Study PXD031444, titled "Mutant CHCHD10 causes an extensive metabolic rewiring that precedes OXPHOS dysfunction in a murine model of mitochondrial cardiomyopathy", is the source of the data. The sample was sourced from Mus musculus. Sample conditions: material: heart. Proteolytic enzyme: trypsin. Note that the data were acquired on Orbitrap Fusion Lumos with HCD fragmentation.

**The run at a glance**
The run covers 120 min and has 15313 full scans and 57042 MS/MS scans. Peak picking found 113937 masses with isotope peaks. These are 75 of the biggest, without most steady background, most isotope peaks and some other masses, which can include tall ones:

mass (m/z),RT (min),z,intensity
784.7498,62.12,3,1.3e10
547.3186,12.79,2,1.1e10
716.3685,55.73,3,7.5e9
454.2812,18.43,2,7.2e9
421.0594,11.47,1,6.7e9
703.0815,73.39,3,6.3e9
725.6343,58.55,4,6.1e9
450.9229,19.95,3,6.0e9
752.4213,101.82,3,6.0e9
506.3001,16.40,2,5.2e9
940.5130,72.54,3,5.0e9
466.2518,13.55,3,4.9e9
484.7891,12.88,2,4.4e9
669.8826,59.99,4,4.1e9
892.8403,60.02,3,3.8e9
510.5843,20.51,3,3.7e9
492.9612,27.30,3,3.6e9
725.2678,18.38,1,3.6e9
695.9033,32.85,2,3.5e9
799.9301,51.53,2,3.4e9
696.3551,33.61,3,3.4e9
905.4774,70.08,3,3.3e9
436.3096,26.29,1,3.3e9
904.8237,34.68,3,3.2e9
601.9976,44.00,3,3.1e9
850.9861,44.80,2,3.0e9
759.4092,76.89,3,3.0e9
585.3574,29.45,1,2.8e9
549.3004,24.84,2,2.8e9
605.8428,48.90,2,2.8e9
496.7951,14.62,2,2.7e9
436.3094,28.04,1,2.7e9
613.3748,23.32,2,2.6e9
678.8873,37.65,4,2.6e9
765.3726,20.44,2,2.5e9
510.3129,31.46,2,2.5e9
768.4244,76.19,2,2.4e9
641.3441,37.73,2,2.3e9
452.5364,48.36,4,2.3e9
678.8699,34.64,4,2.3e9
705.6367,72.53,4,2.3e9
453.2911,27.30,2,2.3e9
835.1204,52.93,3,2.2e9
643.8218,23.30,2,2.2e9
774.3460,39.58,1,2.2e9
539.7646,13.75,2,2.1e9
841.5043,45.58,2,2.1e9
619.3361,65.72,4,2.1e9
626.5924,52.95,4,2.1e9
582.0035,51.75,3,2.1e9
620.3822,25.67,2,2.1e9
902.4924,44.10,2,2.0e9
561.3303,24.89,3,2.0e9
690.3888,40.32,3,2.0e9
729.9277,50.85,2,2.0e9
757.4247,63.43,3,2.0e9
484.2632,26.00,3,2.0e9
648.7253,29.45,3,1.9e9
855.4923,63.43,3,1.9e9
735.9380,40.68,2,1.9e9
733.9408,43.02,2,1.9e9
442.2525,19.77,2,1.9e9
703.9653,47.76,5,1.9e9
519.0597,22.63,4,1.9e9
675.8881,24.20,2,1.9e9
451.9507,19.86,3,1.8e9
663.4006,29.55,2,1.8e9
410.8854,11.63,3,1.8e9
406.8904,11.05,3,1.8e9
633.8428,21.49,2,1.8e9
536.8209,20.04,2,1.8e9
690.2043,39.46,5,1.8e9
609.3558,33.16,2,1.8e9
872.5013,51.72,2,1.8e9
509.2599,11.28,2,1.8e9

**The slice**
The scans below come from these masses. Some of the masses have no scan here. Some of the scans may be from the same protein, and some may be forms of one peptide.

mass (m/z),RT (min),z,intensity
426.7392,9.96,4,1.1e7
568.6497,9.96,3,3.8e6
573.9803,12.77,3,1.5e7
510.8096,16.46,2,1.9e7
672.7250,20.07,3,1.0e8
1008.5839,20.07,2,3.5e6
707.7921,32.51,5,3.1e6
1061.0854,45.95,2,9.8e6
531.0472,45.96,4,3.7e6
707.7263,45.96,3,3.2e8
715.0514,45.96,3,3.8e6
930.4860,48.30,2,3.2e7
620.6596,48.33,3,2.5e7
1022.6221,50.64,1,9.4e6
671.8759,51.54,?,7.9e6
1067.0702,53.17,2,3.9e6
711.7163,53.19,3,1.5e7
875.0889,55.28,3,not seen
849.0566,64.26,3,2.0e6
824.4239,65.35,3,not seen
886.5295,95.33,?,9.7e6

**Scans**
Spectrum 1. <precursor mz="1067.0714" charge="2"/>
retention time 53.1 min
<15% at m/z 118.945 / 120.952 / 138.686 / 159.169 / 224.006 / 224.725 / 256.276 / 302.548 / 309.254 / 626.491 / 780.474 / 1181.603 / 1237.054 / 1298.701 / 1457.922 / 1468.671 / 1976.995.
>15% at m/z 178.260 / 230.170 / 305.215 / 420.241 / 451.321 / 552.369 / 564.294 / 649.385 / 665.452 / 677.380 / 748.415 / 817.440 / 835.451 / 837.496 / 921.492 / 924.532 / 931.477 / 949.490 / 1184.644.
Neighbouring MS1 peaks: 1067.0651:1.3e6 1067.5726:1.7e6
Fragment ions: y1 +K(tmtpro) 451.321, y2 +T 552.369, y3 +L 665.452, y4 +D 780.474, y5 +G 837.496, y6 +S 924.532, y8 +PY 1184.644, y9 +N 1298.701, b1 +(tmtpro)-D 420.241, b3 +GS 564.294, b4 +L 677.380, b5 +A 748.415, b6 +S 835.451, b7 +N 949.490, b12 1468.671, b6-H2O 817.440, b7-H2O 931.477, a4 649.385, a7 921.492, cleaved tag 305.215
ID: (tmtpro)-DGSLASNPYSGDLTK(tmtpro) (99%)

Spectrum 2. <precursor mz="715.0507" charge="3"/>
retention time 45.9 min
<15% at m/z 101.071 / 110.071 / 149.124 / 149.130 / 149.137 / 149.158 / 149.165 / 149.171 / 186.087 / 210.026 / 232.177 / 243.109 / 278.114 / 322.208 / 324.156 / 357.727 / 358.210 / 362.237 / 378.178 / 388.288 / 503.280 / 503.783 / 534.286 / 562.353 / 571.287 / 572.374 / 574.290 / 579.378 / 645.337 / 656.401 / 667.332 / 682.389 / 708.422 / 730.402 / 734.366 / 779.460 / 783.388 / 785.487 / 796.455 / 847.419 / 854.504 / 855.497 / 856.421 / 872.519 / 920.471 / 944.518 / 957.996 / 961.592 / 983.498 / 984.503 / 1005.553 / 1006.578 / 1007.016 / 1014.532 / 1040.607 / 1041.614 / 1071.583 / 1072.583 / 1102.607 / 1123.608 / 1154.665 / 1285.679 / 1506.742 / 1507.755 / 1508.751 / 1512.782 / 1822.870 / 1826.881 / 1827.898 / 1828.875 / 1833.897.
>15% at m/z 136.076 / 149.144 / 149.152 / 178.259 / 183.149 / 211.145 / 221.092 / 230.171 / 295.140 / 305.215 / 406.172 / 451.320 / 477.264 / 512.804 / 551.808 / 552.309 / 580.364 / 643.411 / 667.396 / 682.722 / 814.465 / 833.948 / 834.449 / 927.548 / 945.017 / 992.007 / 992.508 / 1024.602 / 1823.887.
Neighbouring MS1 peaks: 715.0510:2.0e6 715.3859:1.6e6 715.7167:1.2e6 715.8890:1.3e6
Fragment ions: -
ID: unassigned

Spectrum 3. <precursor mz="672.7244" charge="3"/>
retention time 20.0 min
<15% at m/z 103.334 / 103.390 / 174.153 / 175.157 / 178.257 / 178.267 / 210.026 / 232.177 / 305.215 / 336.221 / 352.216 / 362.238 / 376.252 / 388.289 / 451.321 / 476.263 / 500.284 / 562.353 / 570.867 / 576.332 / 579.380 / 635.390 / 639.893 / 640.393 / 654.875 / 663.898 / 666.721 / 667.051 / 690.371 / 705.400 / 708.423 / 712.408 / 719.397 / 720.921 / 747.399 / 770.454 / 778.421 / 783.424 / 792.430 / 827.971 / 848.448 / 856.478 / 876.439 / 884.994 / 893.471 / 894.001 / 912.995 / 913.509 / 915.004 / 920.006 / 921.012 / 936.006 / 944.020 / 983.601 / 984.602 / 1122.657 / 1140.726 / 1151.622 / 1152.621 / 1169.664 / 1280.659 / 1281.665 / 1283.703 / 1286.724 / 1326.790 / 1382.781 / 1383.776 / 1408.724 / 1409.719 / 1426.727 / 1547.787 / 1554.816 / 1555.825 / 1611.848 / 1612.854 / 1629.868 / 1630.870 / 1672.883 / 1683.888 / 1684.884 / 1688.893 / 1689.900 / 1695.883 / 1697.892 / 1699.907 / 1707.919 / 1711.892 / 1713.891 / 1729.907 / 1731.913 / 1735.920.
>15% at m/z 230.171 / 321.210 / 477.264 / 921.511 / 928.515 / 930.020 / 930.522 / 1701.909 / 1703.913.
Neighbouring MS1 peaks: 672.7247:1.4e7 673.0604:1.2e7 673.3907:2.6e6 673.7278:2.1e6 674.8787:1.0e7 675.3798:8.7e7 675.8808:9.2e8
Fragment ions: y1 +K(tmtpro) 451.321, y2 +Q 579.380, y3 +E 708.423, y4 +K(tmtpro) 1140.726, y4++ 570.867, y5++ +E 635.390, y6 +G 1326.790, y6++ 663.898, y7++ +N 720.921, y8++ +V 770.454, y9++ +D 827.971, b1 +(tmtpro)-G 362.238, b2 +D 477.264, b3 +V 576.332, b4 +N 690.371, b5 +G 747.399, b6 +E 876.439, b7++ +K(tmtpro) 654.875, b8++ +E 719.397, b9++ +Q 783.424, y2-NH3 562.353, y7-NH3++ 712.408, a6 848.448, p-H2O+++ 666.721, p-NH3+++ 667.051, cleaved tag 305.215
ID: (tmtpro)-GDVNGEK(tmtpro)EQK(tmtpro) (99%)

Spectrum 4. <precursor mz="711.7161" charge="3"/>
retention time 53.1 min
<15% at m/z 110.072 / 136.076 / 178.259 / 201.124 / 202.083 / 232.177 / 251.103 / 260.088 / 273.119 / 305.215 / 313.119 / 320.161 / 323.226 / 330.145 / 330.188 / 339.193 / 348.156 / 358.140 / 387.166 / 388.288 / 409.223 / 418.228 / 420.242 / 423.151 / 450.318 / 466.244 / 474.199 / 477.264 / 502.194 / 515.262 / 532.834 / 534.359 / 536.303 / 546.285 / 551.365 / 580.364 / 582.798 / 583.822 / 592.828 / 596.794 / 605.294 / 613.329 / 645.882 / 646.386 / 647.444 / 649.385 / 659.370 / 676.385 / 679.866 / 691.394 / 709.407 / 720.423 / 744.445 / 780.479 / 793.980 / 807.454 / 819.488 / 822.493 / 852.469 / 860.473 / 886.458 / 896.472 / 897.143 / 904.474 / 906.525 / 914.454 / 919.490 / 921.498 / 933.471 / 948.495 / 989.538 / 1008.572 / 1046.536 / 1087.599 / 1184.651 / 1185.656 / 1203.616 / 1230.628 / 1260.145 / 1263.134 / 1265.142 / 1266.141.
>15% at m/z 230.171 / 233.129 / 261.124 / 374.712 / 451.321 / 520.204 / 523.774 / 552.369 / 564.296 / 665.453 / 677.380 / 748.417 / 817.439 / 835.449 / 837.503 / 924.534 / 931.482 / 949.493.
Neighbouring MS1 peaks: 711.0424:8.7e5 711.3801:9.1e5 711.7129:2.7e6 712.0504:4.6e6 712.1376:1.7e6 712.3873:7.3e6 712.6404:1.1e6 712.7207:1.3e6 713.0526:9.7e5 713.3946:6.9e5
Same neutral mass as scan 1, at another charge and at about the same time. Shared peaks include scan 1's b7, y1, y2, y3, y4, y5, y6 and y8.
Fragment ions: y1 +K(tmtpro) 451.321, y2 +T 552.369, y3 +L 665.453, y4 +D 780.479, y5 +G 837.503, y6 +S 924.534, y7 +Y 1087.599, y8 +P 1184.651, y8++ 592.828, b1 +(tmtpro)-D 420.242, b2 +G 477.264, b3 +S 564.296, b4 +L 677.380, b5 +A 748.417, b6 +S 835.449, b7 +N 949.493, b8 +P 1046.536, y2-H2O 534.359, y3-H2O 647.444, y5-H2O 819.488, y6-H2O 906.525, y8-H2O++ 583.822, b3-H2O 546.285, b4-H2O 659.370, b6-H2O 817.439, b7-H2O 931.482, a3 536.303, a4 649.385, a5 720.423, a6 807.454, a7 921.498, internal SL 201.124, internal SN 202.083, internal PY-CO 233.129, internal YS 251.103, internal SGD 260.088, internal PY 261.124, internal ASN 273.119, internal PYS-H2O 330.145, internal PYS 348.156, internal YSGD 423.151, internal PYSGD 520.204, imm Y 136.076, cleaved tag 305.215, y8 iso1 1185.656
ID: (tmtpro)-DGSLASNPYSGDLTK(tmtpro) (99%)
Looks chimeric with: (tmtpro)-FHRDADETK(tmtpro)EWIEEK(tmtpro), 4+, precursor 712.14. Ions: y2 580.364, y3 709.407, y4 822.493, b4 860.473, y5 1008.572

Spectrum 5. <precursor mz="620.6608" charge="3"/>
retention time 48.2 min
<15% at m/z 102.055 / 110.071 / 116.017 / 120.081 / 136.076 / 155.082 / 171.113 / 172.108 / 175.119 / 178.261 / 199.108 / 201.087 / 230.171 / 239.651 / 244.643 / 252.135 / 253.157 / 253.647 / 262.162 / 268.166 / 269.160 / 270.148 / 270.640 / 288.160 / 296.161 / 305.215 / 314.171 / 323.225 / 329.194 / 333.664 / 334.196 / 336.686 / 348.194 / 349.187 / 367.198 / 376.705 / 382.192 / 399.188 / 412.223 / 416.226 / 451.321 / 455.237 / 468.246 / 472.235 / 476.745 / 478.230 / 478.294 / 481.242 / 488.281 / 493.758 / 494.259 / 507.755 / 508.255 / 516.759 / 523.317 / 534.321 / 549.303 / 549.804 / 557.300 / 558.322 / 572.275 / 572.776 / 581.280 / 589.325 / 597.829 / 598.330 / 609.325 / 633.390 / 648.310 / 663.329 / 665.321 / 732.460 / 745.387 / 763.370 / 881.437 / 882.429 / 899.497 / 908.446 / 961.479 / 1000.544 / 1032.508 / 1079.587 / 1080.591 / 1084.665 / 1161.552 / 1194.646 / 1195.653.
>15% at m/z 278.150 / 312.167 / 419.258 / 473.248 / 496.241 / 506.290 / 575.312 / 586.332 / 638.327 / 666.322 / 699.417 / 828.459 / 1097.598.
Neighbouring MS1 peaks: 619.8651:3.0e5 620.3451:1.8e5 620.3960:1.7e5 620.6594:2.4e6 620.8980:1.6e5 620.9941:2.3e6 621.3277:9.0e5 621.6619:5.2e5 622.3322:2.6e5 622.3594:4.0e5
Fragment ions: y1 +R 175.119, y3 +PG 329.194, y4 +S 416.226, y5 +G 473.248, y6 +L 586.332, y7 +L 699.417, y8 +E 828.459, y9 +A 899.497, y10 +T 1000.544, y11 +P 1097.598, y11++ 549.303, y12 +P 1194.646, y12++ 597.829, y14+++ +SC(cam) 481.242, b1 +(tmtpro)-N 419.258, b2 +S 506.290, b3 +C(cam) 666.322, b4 +P 763.370, b6 +PT 961.479, b7 +A 1032.508, b8 +E 1161.552, y3-NH3 312.167, y5-H2O 455.237, y11-H2O 1079.587, b2-H2O 488.281, b3-H2O 648.310, a2 478.294, a3 638.327, internal PG 155.082, internal LG 171.113, internal PT 199.108, internal AE 201.087, internal PPT-H2O 278.150, internal PPT 296.161, internal AEL 314.171, internal PPTA 367.198, internal PTAE 399.188, internal PPTAE 496.241, internal PPTAEL 609.325, imm E 102.055, cleaved tag 305.215, y11++ iso1 549.804, y12++ iso1 598.330, y11-H2O iso1 1080.591, y12 iso1 1195.653
ID: (tmtpro)-NSC(cam)PPTAELLGSPGR (99%)

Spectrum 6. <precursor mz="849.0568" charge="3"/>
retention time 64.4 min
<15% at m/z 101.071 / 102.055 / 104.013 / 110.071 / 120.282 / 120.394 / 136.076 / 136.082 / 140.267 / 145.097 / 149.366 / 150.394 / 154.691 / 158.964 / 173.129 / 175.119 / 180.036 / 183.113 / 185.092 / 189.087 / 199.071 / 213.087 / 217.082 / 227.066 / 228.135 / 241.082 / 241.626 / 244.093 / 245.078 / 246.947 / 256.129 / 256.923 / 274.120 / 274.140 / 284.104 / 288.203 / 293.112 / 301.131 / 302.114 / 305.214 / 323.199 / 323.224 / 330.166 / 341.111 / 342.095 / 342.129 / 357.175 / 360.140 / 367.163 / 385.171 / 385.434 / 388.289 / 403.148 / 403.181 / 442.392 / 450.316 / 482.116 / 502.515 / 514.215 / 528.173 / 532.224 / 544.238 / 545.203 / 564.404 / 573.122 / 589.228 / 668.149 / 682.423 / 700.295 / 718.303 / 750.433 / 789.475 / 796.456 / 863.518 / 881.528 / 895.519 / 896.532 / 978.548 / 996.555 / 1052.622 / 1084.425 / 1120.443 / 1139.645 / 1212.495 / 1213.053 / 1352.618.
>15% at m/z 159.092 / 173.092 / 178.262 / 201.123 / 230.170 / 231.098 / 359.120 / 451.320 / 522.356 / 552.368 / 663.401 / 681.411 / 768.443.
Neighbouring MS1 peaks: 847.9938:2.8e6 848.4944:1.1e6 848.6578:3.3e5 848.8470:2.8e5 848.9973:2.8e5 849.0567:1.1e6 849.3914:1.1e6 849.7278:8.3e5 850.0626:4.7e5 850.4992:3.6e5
Fragment ions: y1 +K(tmtpro) 451.320, y2 +T 552.368, y3 +E 681.411, y4 +S 768.443, y5 +L 881.528, y6 +D 996.555, b2 +TA 173.092, b3 +T 274.140, b4 +E 403.181, b5 +E 532.224, b6 +W 718.303, b10 1120.443, y3-H2O 663.401, y4-H2O 750.433, y5-H2O 863.518, y6-H2O 978.548, b3-H2O 256.129, b4-H2O 385.171, b5-H2O 514.215, b6-H2O 700.295, a2 145.097, internal LS-CO 173.129, internal LS-H2O 183.113, internal SE-CO 189.087, internal SE-H2O 199.071, internal LS 201.123, internal TE-H2O 213.087, internal SE 217.082, internal ED-H2O 227.066, internal TE 231.098, internal NE 244.093, internal ED 245.078, internal DW-CO 274.120, internal WN 301.131, internal DW 302.114, internal LSE 330.166, internal NED-H2O 341.111, internal TEE-H2O 342.129, internal NED 359.120, internal TEE 360.140, internal GTED 403.148, internal EDWN 545.203, imm E 102.055, imm W 159.092, cleaved tag 305.214
ID: TATEEWGTEDWNEDLSETK(tmtpro) (99%)

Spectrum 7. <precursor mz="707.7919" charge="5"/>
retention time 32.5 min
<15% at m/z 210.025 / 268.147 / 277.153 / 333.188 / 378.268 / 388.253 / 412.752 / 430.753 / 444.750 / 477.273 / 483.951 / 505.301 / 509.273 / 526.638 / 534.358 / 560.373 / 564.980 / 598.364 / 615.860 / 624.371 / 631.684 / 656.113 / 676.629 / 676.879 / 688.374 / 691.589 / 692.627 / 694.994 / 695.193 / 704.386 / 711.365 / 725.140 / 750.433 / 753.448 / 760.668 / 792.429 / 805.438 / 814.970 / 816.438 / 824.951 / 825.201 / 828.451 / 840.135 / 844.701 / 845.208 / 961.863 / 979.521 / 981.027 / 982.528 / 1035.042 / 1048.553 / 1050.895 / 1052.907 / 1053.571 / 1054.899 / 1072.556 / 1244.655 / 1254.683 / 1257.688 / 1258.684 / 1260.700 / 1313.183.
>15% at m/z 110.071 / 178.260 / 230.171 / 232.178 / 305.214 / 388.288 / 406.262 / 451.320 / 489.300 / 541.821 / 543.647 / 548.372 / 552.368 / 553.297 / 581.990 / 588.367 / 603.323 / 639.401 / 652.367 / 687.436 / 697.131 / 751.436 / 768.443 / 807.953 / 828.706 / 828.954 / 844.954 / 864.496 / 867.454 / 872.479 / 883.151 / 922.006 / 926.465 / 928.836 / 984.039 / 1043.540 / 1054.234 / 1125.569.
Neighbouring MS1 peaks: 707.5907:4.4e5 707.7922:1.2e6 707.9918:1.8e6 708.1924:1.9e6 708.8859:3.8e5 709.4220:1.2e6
Fragment ions: y1 +K(tmtpro) 451.320, y2 +T 552.368, y3 +S 639.401, y4 +E 768.443, y8 1125.569, y10++ +GK(tmtpro) 807.953, y11++ +L 864.496, y12++ +D 922.006, y13++ +D 979.521, y15+++ +K(tmtpro)Q 840.135, y16+++ +E 883.151, y17+++ +H 928.836, y18+++ +V 961.863, b1 +(tmtpro)-T 406.262, b2 +M(ox) 553.297, b3 +V 652.367, b4 +V 751.436, b5++ +H 444.750, b6++ +E 509.273, b7+++ +K(tmtpro) 483.951, b8+++ +Q 526.638, b9+++ +D 564.980, b10+++ +D 603.323, y2-H2O 534.358, y4-H2O 750.433, y14-NH3++ 1035.042, b2-CH4SO 489.300, b3-CH4SO 588.367, b4-CH4SO 687.436, b12-NH3++ 981.027, a1 378.268, a3 624.371, p-CH4SO^5 694.994, p-NH3^5 704.386, internal EK(tmtpro)QD 805.438, imm H 110.071, cleaved tag 305.214, p-CH4SO^5 iso1 695.193
ID: (tmtpro)-TM(ox)VVHEK(tmtpro)QDDLGK(tmtpro)GGNEESTK(tmtpro) (99%)

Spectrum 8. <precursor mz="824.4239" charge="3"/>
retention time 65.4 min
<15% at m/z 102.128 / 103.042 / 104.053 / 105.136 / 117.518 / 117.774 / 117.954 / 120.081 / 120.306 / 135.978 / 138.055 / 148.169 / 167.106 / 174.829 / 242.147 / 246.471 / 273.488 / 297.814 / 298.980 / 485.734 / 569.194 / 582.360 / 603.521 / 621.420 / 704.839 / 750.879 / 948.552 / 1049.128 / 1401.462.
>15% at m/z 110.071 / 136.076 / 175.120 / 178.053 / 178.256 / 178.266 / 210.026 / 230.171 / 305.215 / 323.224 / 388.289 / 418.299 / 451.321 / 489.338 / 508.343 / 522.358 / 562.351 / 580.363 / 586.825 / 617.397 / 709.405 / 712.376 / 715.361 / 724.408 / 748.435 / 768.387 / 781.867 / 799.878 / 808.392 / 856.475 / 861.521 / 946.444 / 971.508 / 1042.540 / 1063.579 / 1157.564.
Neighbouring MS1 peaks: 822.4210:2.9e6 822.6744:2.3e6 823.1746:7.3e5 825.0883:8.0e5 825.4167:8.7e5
Fragment ions: y1 +K(tmtpro) 451.321, y2 +E 580.363, y3 +E 709.405, y4 +F 856.475, y5 +D 971.508, y6 +A 1042.540, y7 +D 1157.564, y9++ +HN 704.839, b1 +(tmtpro)-L 418.299, b2 +A 489.338, b3 +Q 617.397, b4 +M 748.435, b5 +I 861.521, b6 +S 948.552, b7 +D 1063.579, b10++ +HND 715.361, b11++ +A 750.879, b12++ +D 808.392, b14++ +FE 946.444, y2-H2O 562.351, b12-NH3++ 799.878, imm M 104.053, imm H 110.071, imm F 120.081, cleaved tag 305.215
ID: (tmtpro)-LAQMISDHNDADFEEK(tmtpro) (90%)

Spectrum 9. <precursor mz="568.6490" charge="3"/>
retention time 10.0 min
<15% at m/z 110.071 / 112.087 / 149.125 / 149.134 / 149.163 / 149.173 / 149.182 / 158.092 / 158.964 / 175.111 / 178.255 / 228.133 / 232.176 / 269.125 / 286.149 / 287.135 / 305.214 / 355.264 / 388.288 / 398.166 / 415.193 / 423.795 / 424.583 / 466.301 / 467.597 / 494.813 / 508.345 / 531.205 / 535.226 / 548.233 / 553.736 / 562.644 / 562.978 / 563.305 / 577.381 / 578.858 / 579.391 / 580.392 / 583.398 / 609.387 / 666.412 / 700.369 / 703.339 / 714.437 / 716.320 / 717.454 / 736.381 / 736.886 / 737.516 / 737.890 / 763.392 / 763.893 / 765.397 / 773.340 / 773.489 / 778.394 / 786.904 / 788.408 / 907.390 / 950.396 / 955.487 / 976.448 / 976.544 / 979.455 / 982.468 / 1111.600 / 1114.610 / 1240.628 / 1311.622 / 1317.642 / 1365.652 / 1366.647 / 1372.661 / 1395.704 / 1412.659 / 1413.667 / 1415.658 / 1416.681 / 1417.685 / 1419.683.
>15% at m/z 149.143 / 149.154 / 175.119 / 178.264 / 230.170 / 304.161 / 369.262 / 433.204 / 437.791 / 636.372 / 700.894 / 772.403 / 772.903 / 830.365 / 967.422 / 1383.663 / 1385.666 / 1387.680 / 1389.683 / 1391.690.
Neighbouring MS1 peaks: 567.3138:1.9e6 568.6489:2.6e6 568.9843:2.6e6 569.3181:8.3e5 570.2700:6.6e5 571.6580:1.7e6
Fragment ions: y1 +R 175.119, y2 +E 304.161, y3 +E 433.204, y4 +D 548.233, y6 +PA 716.320, y7 +G 773.340, y8 +G 830.365, y9 +H 967.422, b1 +(tmtpro)-K(tmtpro) 737.516, b1++ 369.262, b2++ +H 437.791, b3++ +G 466.301, b4++ +G 494.813, b6++ +PA 578.858, b7++ +D 636.372, b8++ +E 700.894, y1-NH3 158.092, y2-H2O 286.149, y2-NH3 287.135, y3-H2O 415.193, y4-NH3 531.205, y9-NH3 950.396, p-H2O+++ 562.644, p-NH3+++ 562.978, imm H 110.071, imm R-NH3 112.087, cleaved tag 305.214
ID: (tmtpro)-K(tmtpro)HGGPADEER (99%)

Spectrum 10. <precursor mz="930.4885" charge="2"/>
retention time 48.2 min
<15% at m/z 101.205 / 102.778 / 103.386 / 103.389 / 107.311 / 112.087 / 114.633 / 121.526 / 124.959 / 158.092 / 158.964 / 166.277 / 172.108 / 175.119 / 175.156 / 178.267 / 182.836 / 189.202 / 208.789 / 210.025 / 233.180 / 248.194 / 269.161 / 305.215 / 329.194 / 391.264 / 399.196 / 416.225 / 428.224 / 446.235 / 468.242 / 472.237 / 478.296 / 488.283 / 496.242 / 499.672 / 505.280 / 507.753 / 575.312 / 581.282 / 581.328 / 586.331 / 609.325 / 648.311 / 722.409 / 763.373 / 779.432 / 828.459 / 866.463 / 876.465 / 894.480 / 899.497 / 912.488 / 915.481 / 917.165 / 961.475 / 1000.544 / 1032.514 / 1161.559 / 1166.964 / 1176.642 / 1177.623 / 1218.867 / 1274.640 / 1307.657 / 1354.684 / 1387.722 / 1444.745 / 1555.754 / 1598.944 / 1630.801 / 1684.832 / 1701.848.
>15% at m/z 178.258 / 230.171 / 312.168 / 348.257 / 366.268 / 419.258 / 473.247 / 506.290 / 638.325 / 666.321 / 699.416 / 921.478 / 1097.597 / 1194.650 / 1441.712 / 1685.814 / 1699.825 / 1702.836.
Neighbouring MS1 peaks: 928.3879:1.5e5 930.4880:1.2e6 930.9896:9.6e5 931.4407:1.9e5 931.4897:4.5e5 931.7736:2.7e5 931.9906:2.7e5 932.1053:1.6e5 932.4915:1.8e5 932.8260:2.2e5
Same neutral mass as scan 5, in a different charge state and at about the same time. The peaks in common include scan 5's y5, y6, y7, y8, y9, y10, y11 and y12.
Fragment ions: y1 +R 175.119, y3 +PG 329.194, y4 +S 416.225, y5 +G 473.247, y6 +L 586.331, y7 +L 699.416, y8 +E 828.459, y9 +A 899.497, y10 +T 1000.544, y11 +P 1097.597, y12 +P 1194.650, y13 +C(cam) 1354.684, y14 +S 1441.712, b1 +(tmtpro)-N 419.258, b2 +S 506.290, b3 +C(cam) 666.321, b4 +P 763.373, b6 +PT 961.475, b7 +A 1032.514, b8 +E 1161.559, b9 +L 1274.640, b10 +L 1387.722, b11 +G 1444.745, y1-NH3 158.092, y3-NH3 312.168, y4-NH3 399.196, y12-H2O 1176.642, y12-NH3 1177.623, b2-H2O 488.283, b3-H2O 648.311, a1 391.264, a2 478.296, a3 638.325, p-H2O++ 921.478, internal PPTAE 496.242, internal PPTAEL 609.325, imm R-NH3 112.087, cleaved tag 305.215
ID: (tmtpro)-NSC(cam)PPTAELLGSPGR (99%)

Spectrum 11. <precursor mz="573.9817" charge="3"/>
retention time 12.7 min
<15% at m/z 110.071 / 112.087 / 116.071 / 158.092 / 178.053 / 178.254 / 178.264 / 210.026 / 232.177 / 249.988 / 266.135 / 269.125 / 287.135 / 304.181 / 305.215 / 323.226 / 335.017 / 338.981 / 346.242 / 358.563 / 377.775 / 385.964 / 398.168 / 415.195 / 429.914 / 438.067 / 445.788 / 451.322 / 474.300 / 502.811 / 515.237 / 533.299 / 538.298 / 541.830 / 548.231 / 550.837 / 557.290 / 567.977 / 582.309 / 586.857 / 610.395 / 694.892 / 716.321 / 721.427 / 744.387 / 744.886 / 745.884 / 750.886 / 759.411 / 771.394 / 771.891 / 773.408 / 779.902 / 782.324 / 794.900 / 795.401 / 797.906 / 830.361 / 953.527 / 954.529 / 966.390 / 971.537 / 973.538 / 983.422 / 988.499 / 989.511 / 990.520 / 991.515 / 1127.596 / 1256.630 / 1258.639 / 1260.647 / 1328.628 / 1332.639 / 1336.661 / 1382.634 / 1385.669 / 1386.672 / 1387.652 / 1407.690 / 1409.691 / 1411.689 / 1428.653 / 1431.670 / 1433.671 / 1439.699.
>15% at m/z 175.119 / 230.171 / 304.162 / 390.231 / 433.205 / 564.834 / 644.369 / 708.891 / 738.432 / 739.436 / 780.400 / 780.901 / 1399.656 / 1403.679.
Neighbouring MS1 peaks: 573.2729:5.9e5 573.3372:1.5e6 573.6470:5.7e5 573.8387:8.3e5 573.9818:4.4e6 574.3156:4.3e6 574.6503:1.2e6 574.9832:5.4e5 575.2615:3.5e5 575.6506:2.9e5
Relative to scan 9, the neutral mass is about 16.00 Da heavier. Recurring here: that scan's y1, y2, y3, y4, y6 and y8. Moved by the same mass, divided by the ion's charge: that scan's b2++ to 445.788, b3++ to 474.300, b4++ to 502.811, b6++ to 586.857, b7++ to 644.369.
Fragment ions: y1 +R 175.119, y2 +E 304.162, y3 +E 433.205, y4 +D 548.231, y6 +PA 716.321, y8 +GG 830.361, y9 +H(ox) 983.422, b2++ +(tmtpro)-K(tmtpro)H(ox) 445.788, b3++ +G 474.300, b4++ +G 502.811, b6++ +PA 586.857, b7++ +D 644.369, b8++ +E 708.891, b9++ +E 773.408, y1-NH3 158.092, y2-NH3 287.135, y3-H2O 415.195, y9-NH3 966.390, p-H2O+++ 567.977, imm H 110.071, imm R-NH3 112.087, cleaved tag 305.215
ID: (tmtpro)-K(tmtpro)H(ox)GGPADEER (90%)

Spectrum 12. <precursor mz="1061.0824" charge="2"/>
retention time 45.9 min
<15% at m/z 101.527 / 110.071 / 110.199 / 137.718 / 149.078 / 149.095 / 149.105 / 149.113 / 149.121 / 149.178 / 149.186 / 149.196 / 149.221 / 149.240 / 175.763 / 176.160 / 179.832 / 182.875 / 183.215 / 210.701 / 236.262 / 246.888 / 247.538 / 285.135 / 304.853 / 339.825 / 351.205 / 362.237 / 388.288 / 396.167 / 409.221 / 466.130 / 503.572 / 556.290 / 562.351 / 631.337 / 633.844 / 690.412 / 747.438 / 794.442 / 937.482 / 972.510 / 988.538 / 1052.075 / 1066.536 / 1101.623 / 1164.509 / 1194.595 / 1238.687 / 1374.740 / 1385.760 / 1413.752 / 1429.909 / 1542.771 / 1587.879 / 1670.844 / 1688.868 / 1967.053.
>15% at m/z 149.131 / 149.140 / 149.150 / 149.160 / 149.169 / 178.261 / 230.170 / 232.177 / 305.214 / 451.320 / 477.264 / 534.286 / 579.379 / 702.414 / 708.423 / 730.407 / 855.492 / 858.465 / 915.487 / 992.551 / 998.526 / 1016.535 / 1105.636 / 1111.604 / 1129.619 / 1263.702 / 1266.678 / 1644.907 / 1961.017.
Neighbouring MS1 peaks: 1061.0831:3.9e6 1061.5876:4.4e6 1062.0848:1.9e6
Fragment ions: y1 +K(tmtpro) 451.320, y2 +Q 579.379, y3 +E 708.423, y4 +F 855.492, y5 +H 992.551, y6 +I 1105.636, y8 +GT 1263.702, y11 +PVQ 1587.879, y11++ 794.442, y12 +G 1644.907, b1 +(tmtpro)-G 362.237, b2 +D 477.264, b3 +G 534.286, b4 +P 631.337, b5 +V 730.407, b6 +Q 858.465, b7 +G 915.487, b8 +T 1016.535, b9 +I 1129.619, b10 +H 1266.678, b10++ 633.844, b11 +F 1413.752, b13 +EQ 1670.844, y2-NH3 562.351, y3-H2O 690.412, y9-NH3 1374.740, b8-H2O 998.526, b9-H2O 1111.604, a5 702.414, a8 988.538, a9 1101.623, a10 1238.687, a11 1385.760, p-H2O++ 1052.075, internal HF 285.135, internal GTIH 409.221, imm H 110.071, cleaved tag 305.214
ID: (tmtpro)-GDGPVQGTIHFEQK(tmtpro) (99%)

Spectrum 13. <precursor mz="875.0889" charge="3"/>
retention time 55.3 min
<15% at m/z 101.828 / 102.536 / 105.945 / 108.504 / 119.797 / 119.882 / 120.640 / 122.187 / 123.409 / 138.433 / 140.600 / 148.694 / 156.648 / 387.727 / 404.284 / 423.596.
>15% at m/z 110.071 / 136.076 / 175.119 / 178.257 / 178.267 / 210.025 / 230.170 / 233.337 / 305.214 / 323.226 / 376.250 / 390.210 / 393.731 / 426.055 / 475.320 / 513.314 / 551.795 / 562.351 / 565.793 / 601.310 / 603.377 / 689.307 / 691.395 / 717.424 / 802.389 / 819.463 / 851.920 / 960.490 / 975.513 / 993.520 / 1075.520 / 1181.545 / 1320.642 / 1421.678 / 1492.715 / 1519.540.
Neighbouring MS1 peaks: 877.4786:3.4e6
Fragment ions: -
ID: none found
Seems to contain ions of: (tmtpro)-VASEQSSHATC(cam)TVGVWIDAGSR, 3+, precursor 874.77. Ions: y1 175.119, y4 390.210, b2 475.320, b3 562.351, b4 691.395, y9 960.490, b7 993.520, y12 1320.642, y13 1421.678, y14 1492.715

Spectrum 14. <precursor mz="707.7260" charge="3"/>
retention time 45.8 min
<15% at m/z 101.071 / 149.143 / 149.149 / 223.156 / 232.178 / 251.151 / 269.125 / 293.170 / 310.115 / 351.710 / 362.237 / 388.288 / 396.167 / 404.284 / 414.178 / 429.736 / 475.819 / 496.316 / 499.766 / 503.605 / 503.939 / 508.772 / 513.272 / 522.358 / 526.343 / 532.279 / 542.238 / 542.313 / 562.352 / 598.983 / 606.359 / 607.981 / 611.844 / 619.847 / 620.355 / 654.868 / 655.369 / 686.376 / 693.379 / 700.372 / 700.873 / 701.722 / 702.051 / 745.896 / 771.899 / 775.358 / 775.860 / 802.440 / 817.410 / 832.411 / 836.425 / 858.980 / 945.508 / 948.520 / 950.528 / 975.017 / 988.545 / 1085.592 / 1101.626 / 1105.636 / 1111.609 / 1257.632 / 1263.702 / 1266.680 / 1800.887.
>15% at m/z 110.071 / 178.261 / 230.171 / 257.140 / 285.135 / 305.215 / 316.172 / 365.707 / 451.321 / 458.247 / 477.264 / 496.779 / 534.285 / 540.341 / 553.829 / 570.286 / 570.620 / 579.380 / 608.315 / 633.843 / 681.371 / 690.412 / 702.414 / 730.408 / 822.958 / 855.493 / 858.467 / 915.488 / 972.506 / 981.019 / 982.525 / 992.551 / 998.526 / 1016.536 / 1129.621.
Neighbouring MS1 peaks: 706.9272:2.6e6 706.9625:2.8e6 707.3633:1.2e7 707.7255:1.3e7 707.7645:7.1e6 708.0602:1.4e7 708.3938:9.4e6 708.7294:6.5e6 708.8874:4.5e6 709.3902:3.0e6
The same neutral mass as scan 12, at another charge and at about the same time. Shared peaks include that scan's b10, b10++, y1, y2, y4, y5, y6 and y8.
Fragment ions: y1 +K(tmtpro) 451.321, y2 +Q 579.380, y4 +FE 855.493, y5 +H 992.551, y5++ 496.779, y6 +I 1105.636, y8 +GT 1263.702, y12++ 822.958, b1 +(tmtpro)-G 362.237, b2 +D 477.264, b3 +G 534.285, b5 +PV 730.408, b6 +Q 858.467, b7 +G 915.488, b8 +T 1016.536, b9 +I 1129.621, b10 +H 1266.680, b10++ 633.843, b12++ +FE 771.899, y2-NH3 562.352, y3-H2O 690.412, b8-H2O 998.526, b9-H2O 1111.609, a5 702.414, a8 988.545, a9 1101.626, p-H2O+++ 701.722, p-NH3+++ 702.051, internal IH-CO 223.156, internal IH 251.151, internal HF-CO 257.140, internal HF 285.135, internal HFE-H2O 396.167, internal HFE 414.178, internal HFEQ 542.238, imm Q 101.071, imm H 110.071, cleaved tag 305.215
ID: (tmtpro)-GDGPVQGTIHFEQK(tmtpro) (99%)

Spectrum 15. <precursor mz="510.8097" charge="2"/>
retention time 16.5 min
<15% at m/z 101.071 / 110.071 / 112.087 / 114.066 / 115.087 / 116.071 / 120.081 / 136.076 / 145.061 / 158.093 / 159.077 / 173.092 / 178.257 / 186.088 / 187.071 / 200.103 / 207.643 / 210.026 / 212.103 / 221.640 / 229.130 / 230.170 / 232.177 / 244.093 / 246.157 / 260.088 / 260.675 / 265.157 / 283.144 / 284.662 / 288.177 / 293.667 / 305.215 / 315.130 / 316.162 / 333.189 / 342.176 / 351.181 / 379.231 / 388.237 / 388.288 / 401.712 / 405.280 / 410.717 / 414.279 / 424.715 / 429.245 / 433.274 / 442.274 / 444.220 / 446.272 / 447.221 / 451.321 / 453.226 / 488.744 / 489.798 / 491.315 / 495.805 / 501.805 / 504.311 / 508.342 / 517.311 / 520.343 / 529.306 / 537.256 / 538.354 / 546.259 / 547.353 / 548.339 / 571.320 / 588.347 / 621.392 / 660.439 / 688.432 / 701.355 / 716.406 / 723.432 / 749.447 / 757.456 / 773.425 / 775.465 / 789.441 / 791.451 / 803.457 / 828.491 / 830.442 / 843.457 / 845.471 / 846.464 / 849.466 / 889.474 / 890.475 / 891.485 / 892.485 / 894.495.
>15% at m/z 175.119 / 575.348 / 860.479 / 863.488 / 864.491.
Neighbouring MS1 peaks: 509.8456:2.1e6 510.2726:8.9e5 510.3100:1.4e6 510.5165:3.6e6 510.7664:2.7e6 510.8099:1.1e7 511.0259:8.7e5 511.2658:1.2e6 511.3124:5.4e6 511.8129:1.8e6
Fragment ions: y1 +R 175.119, y2 +A 246.157, y3 +S 333.189, y4 +L 446.272, y5 +A 517.311, y6 +A 588.347, b1 +(tmtpro)-Q 433.274, b2 +A 504.311, b3 +A 575.348, b4 +L 688.432, b5 +S 775.465, y1-NH3 158.093, y2-NH3 229.130, y3-NH3 316.162, y4-NH3 429.245, y6-NH3 571.320, b5-H2O 757.456, b6-H2O 828.491, a1 405.280, a3 547.353, a4 660.439, p-H2O++ 501.805, imm Q 101.071, imm R-NH3 112.087, cleaved tag 305.215
ID: (tmtpro)-QAALSAR (99%)

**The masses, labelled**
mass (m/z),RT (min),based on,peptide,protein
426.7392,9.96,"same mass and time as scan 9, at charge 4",(tmtpro)-K(tmtpro)HGGPADEER,Sod1
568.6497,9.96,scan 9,(tmtpro)-K(tmtpro)HGGPADEER,Sod1
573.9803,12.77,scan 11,(tmtpro)-K(tmtpro)H(ox)GGPADEER,Sod1
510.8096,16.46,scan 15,(tmtpro)-QAALSAR,Gpx3
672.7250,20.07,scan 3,(tmtpro)-GDVNGEK(tmtpro)EQK(tmtpro),Gpx3
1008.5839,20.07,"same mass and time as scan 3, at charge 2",(tmtpro)-GDVNGEK(tmtpro)EQK(tmtpro),Gpx3
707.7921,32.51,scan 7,(tmtpro)-TM(ox)VVHEK(tmtpro)QDDLGK(tmtpro)GGNEESTK(tmtpro),Sod1
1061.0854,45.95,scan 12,(tmtpro)-GDGPVQGTIHFEQK(tmtpro),Sod1
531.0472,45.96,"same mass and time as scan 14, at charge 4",(tmtpro)-GDGPVQGTIHFEQK(tmtpro),Sod1
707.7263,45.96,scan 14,(tmtpro)-GDGPVQGTIHFEQK(tmtpro),Sod1
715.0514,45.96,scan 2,unassigned,-
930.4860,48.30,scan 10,(tmtpro)-NSC(cam)PPTAELLGSPGR,Gpx3
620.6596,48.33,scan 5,(tmtpro)-NSC(cam)PPTAELLGSPGR,Gpx3
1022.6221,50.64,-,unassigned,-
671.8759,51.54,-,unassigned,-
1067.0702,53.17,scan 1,(tmtpro)-DGSLASNPYSGDLTK(tmtpro),Ubap2l
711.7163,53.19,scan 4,(tmtpro)-DGSLASNPYSGDLTK(tmtpro),Ubap2l
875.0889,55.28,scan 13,unassigned,-
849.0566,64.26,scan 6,TATEEWGTEDWNEDLSETK(tmtpro),Ubap2l
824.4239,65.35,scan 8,(tmtpro)-LAQMISDHNDADFEEK(tmtpro),Ubap2l
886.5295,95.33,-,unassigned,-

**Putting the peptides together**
- Scans 1, 4, 6 and 8: 3 peptides of Ubiquitin-associated protein 2-like (Ubap2l, Q80X50). These scans cover residues 38-53, 259-277 and 870-884 of its 1107 residues.
- Scans 3, 5, 10 and 15: 3 peptides of Glutathione peroxidase 3 (Gpx3, P46412). These scans cover residues 138-147, 154-168 and 218-224 of its 226 residues.
- Scans 7, 9, 11, 12 and 14: 3 peptides of Superoxide dismutase [Cu-Zn] (Sod1, P08228). These scans cover residues 11-24, 71-80 and 117-137 of its 154 residues.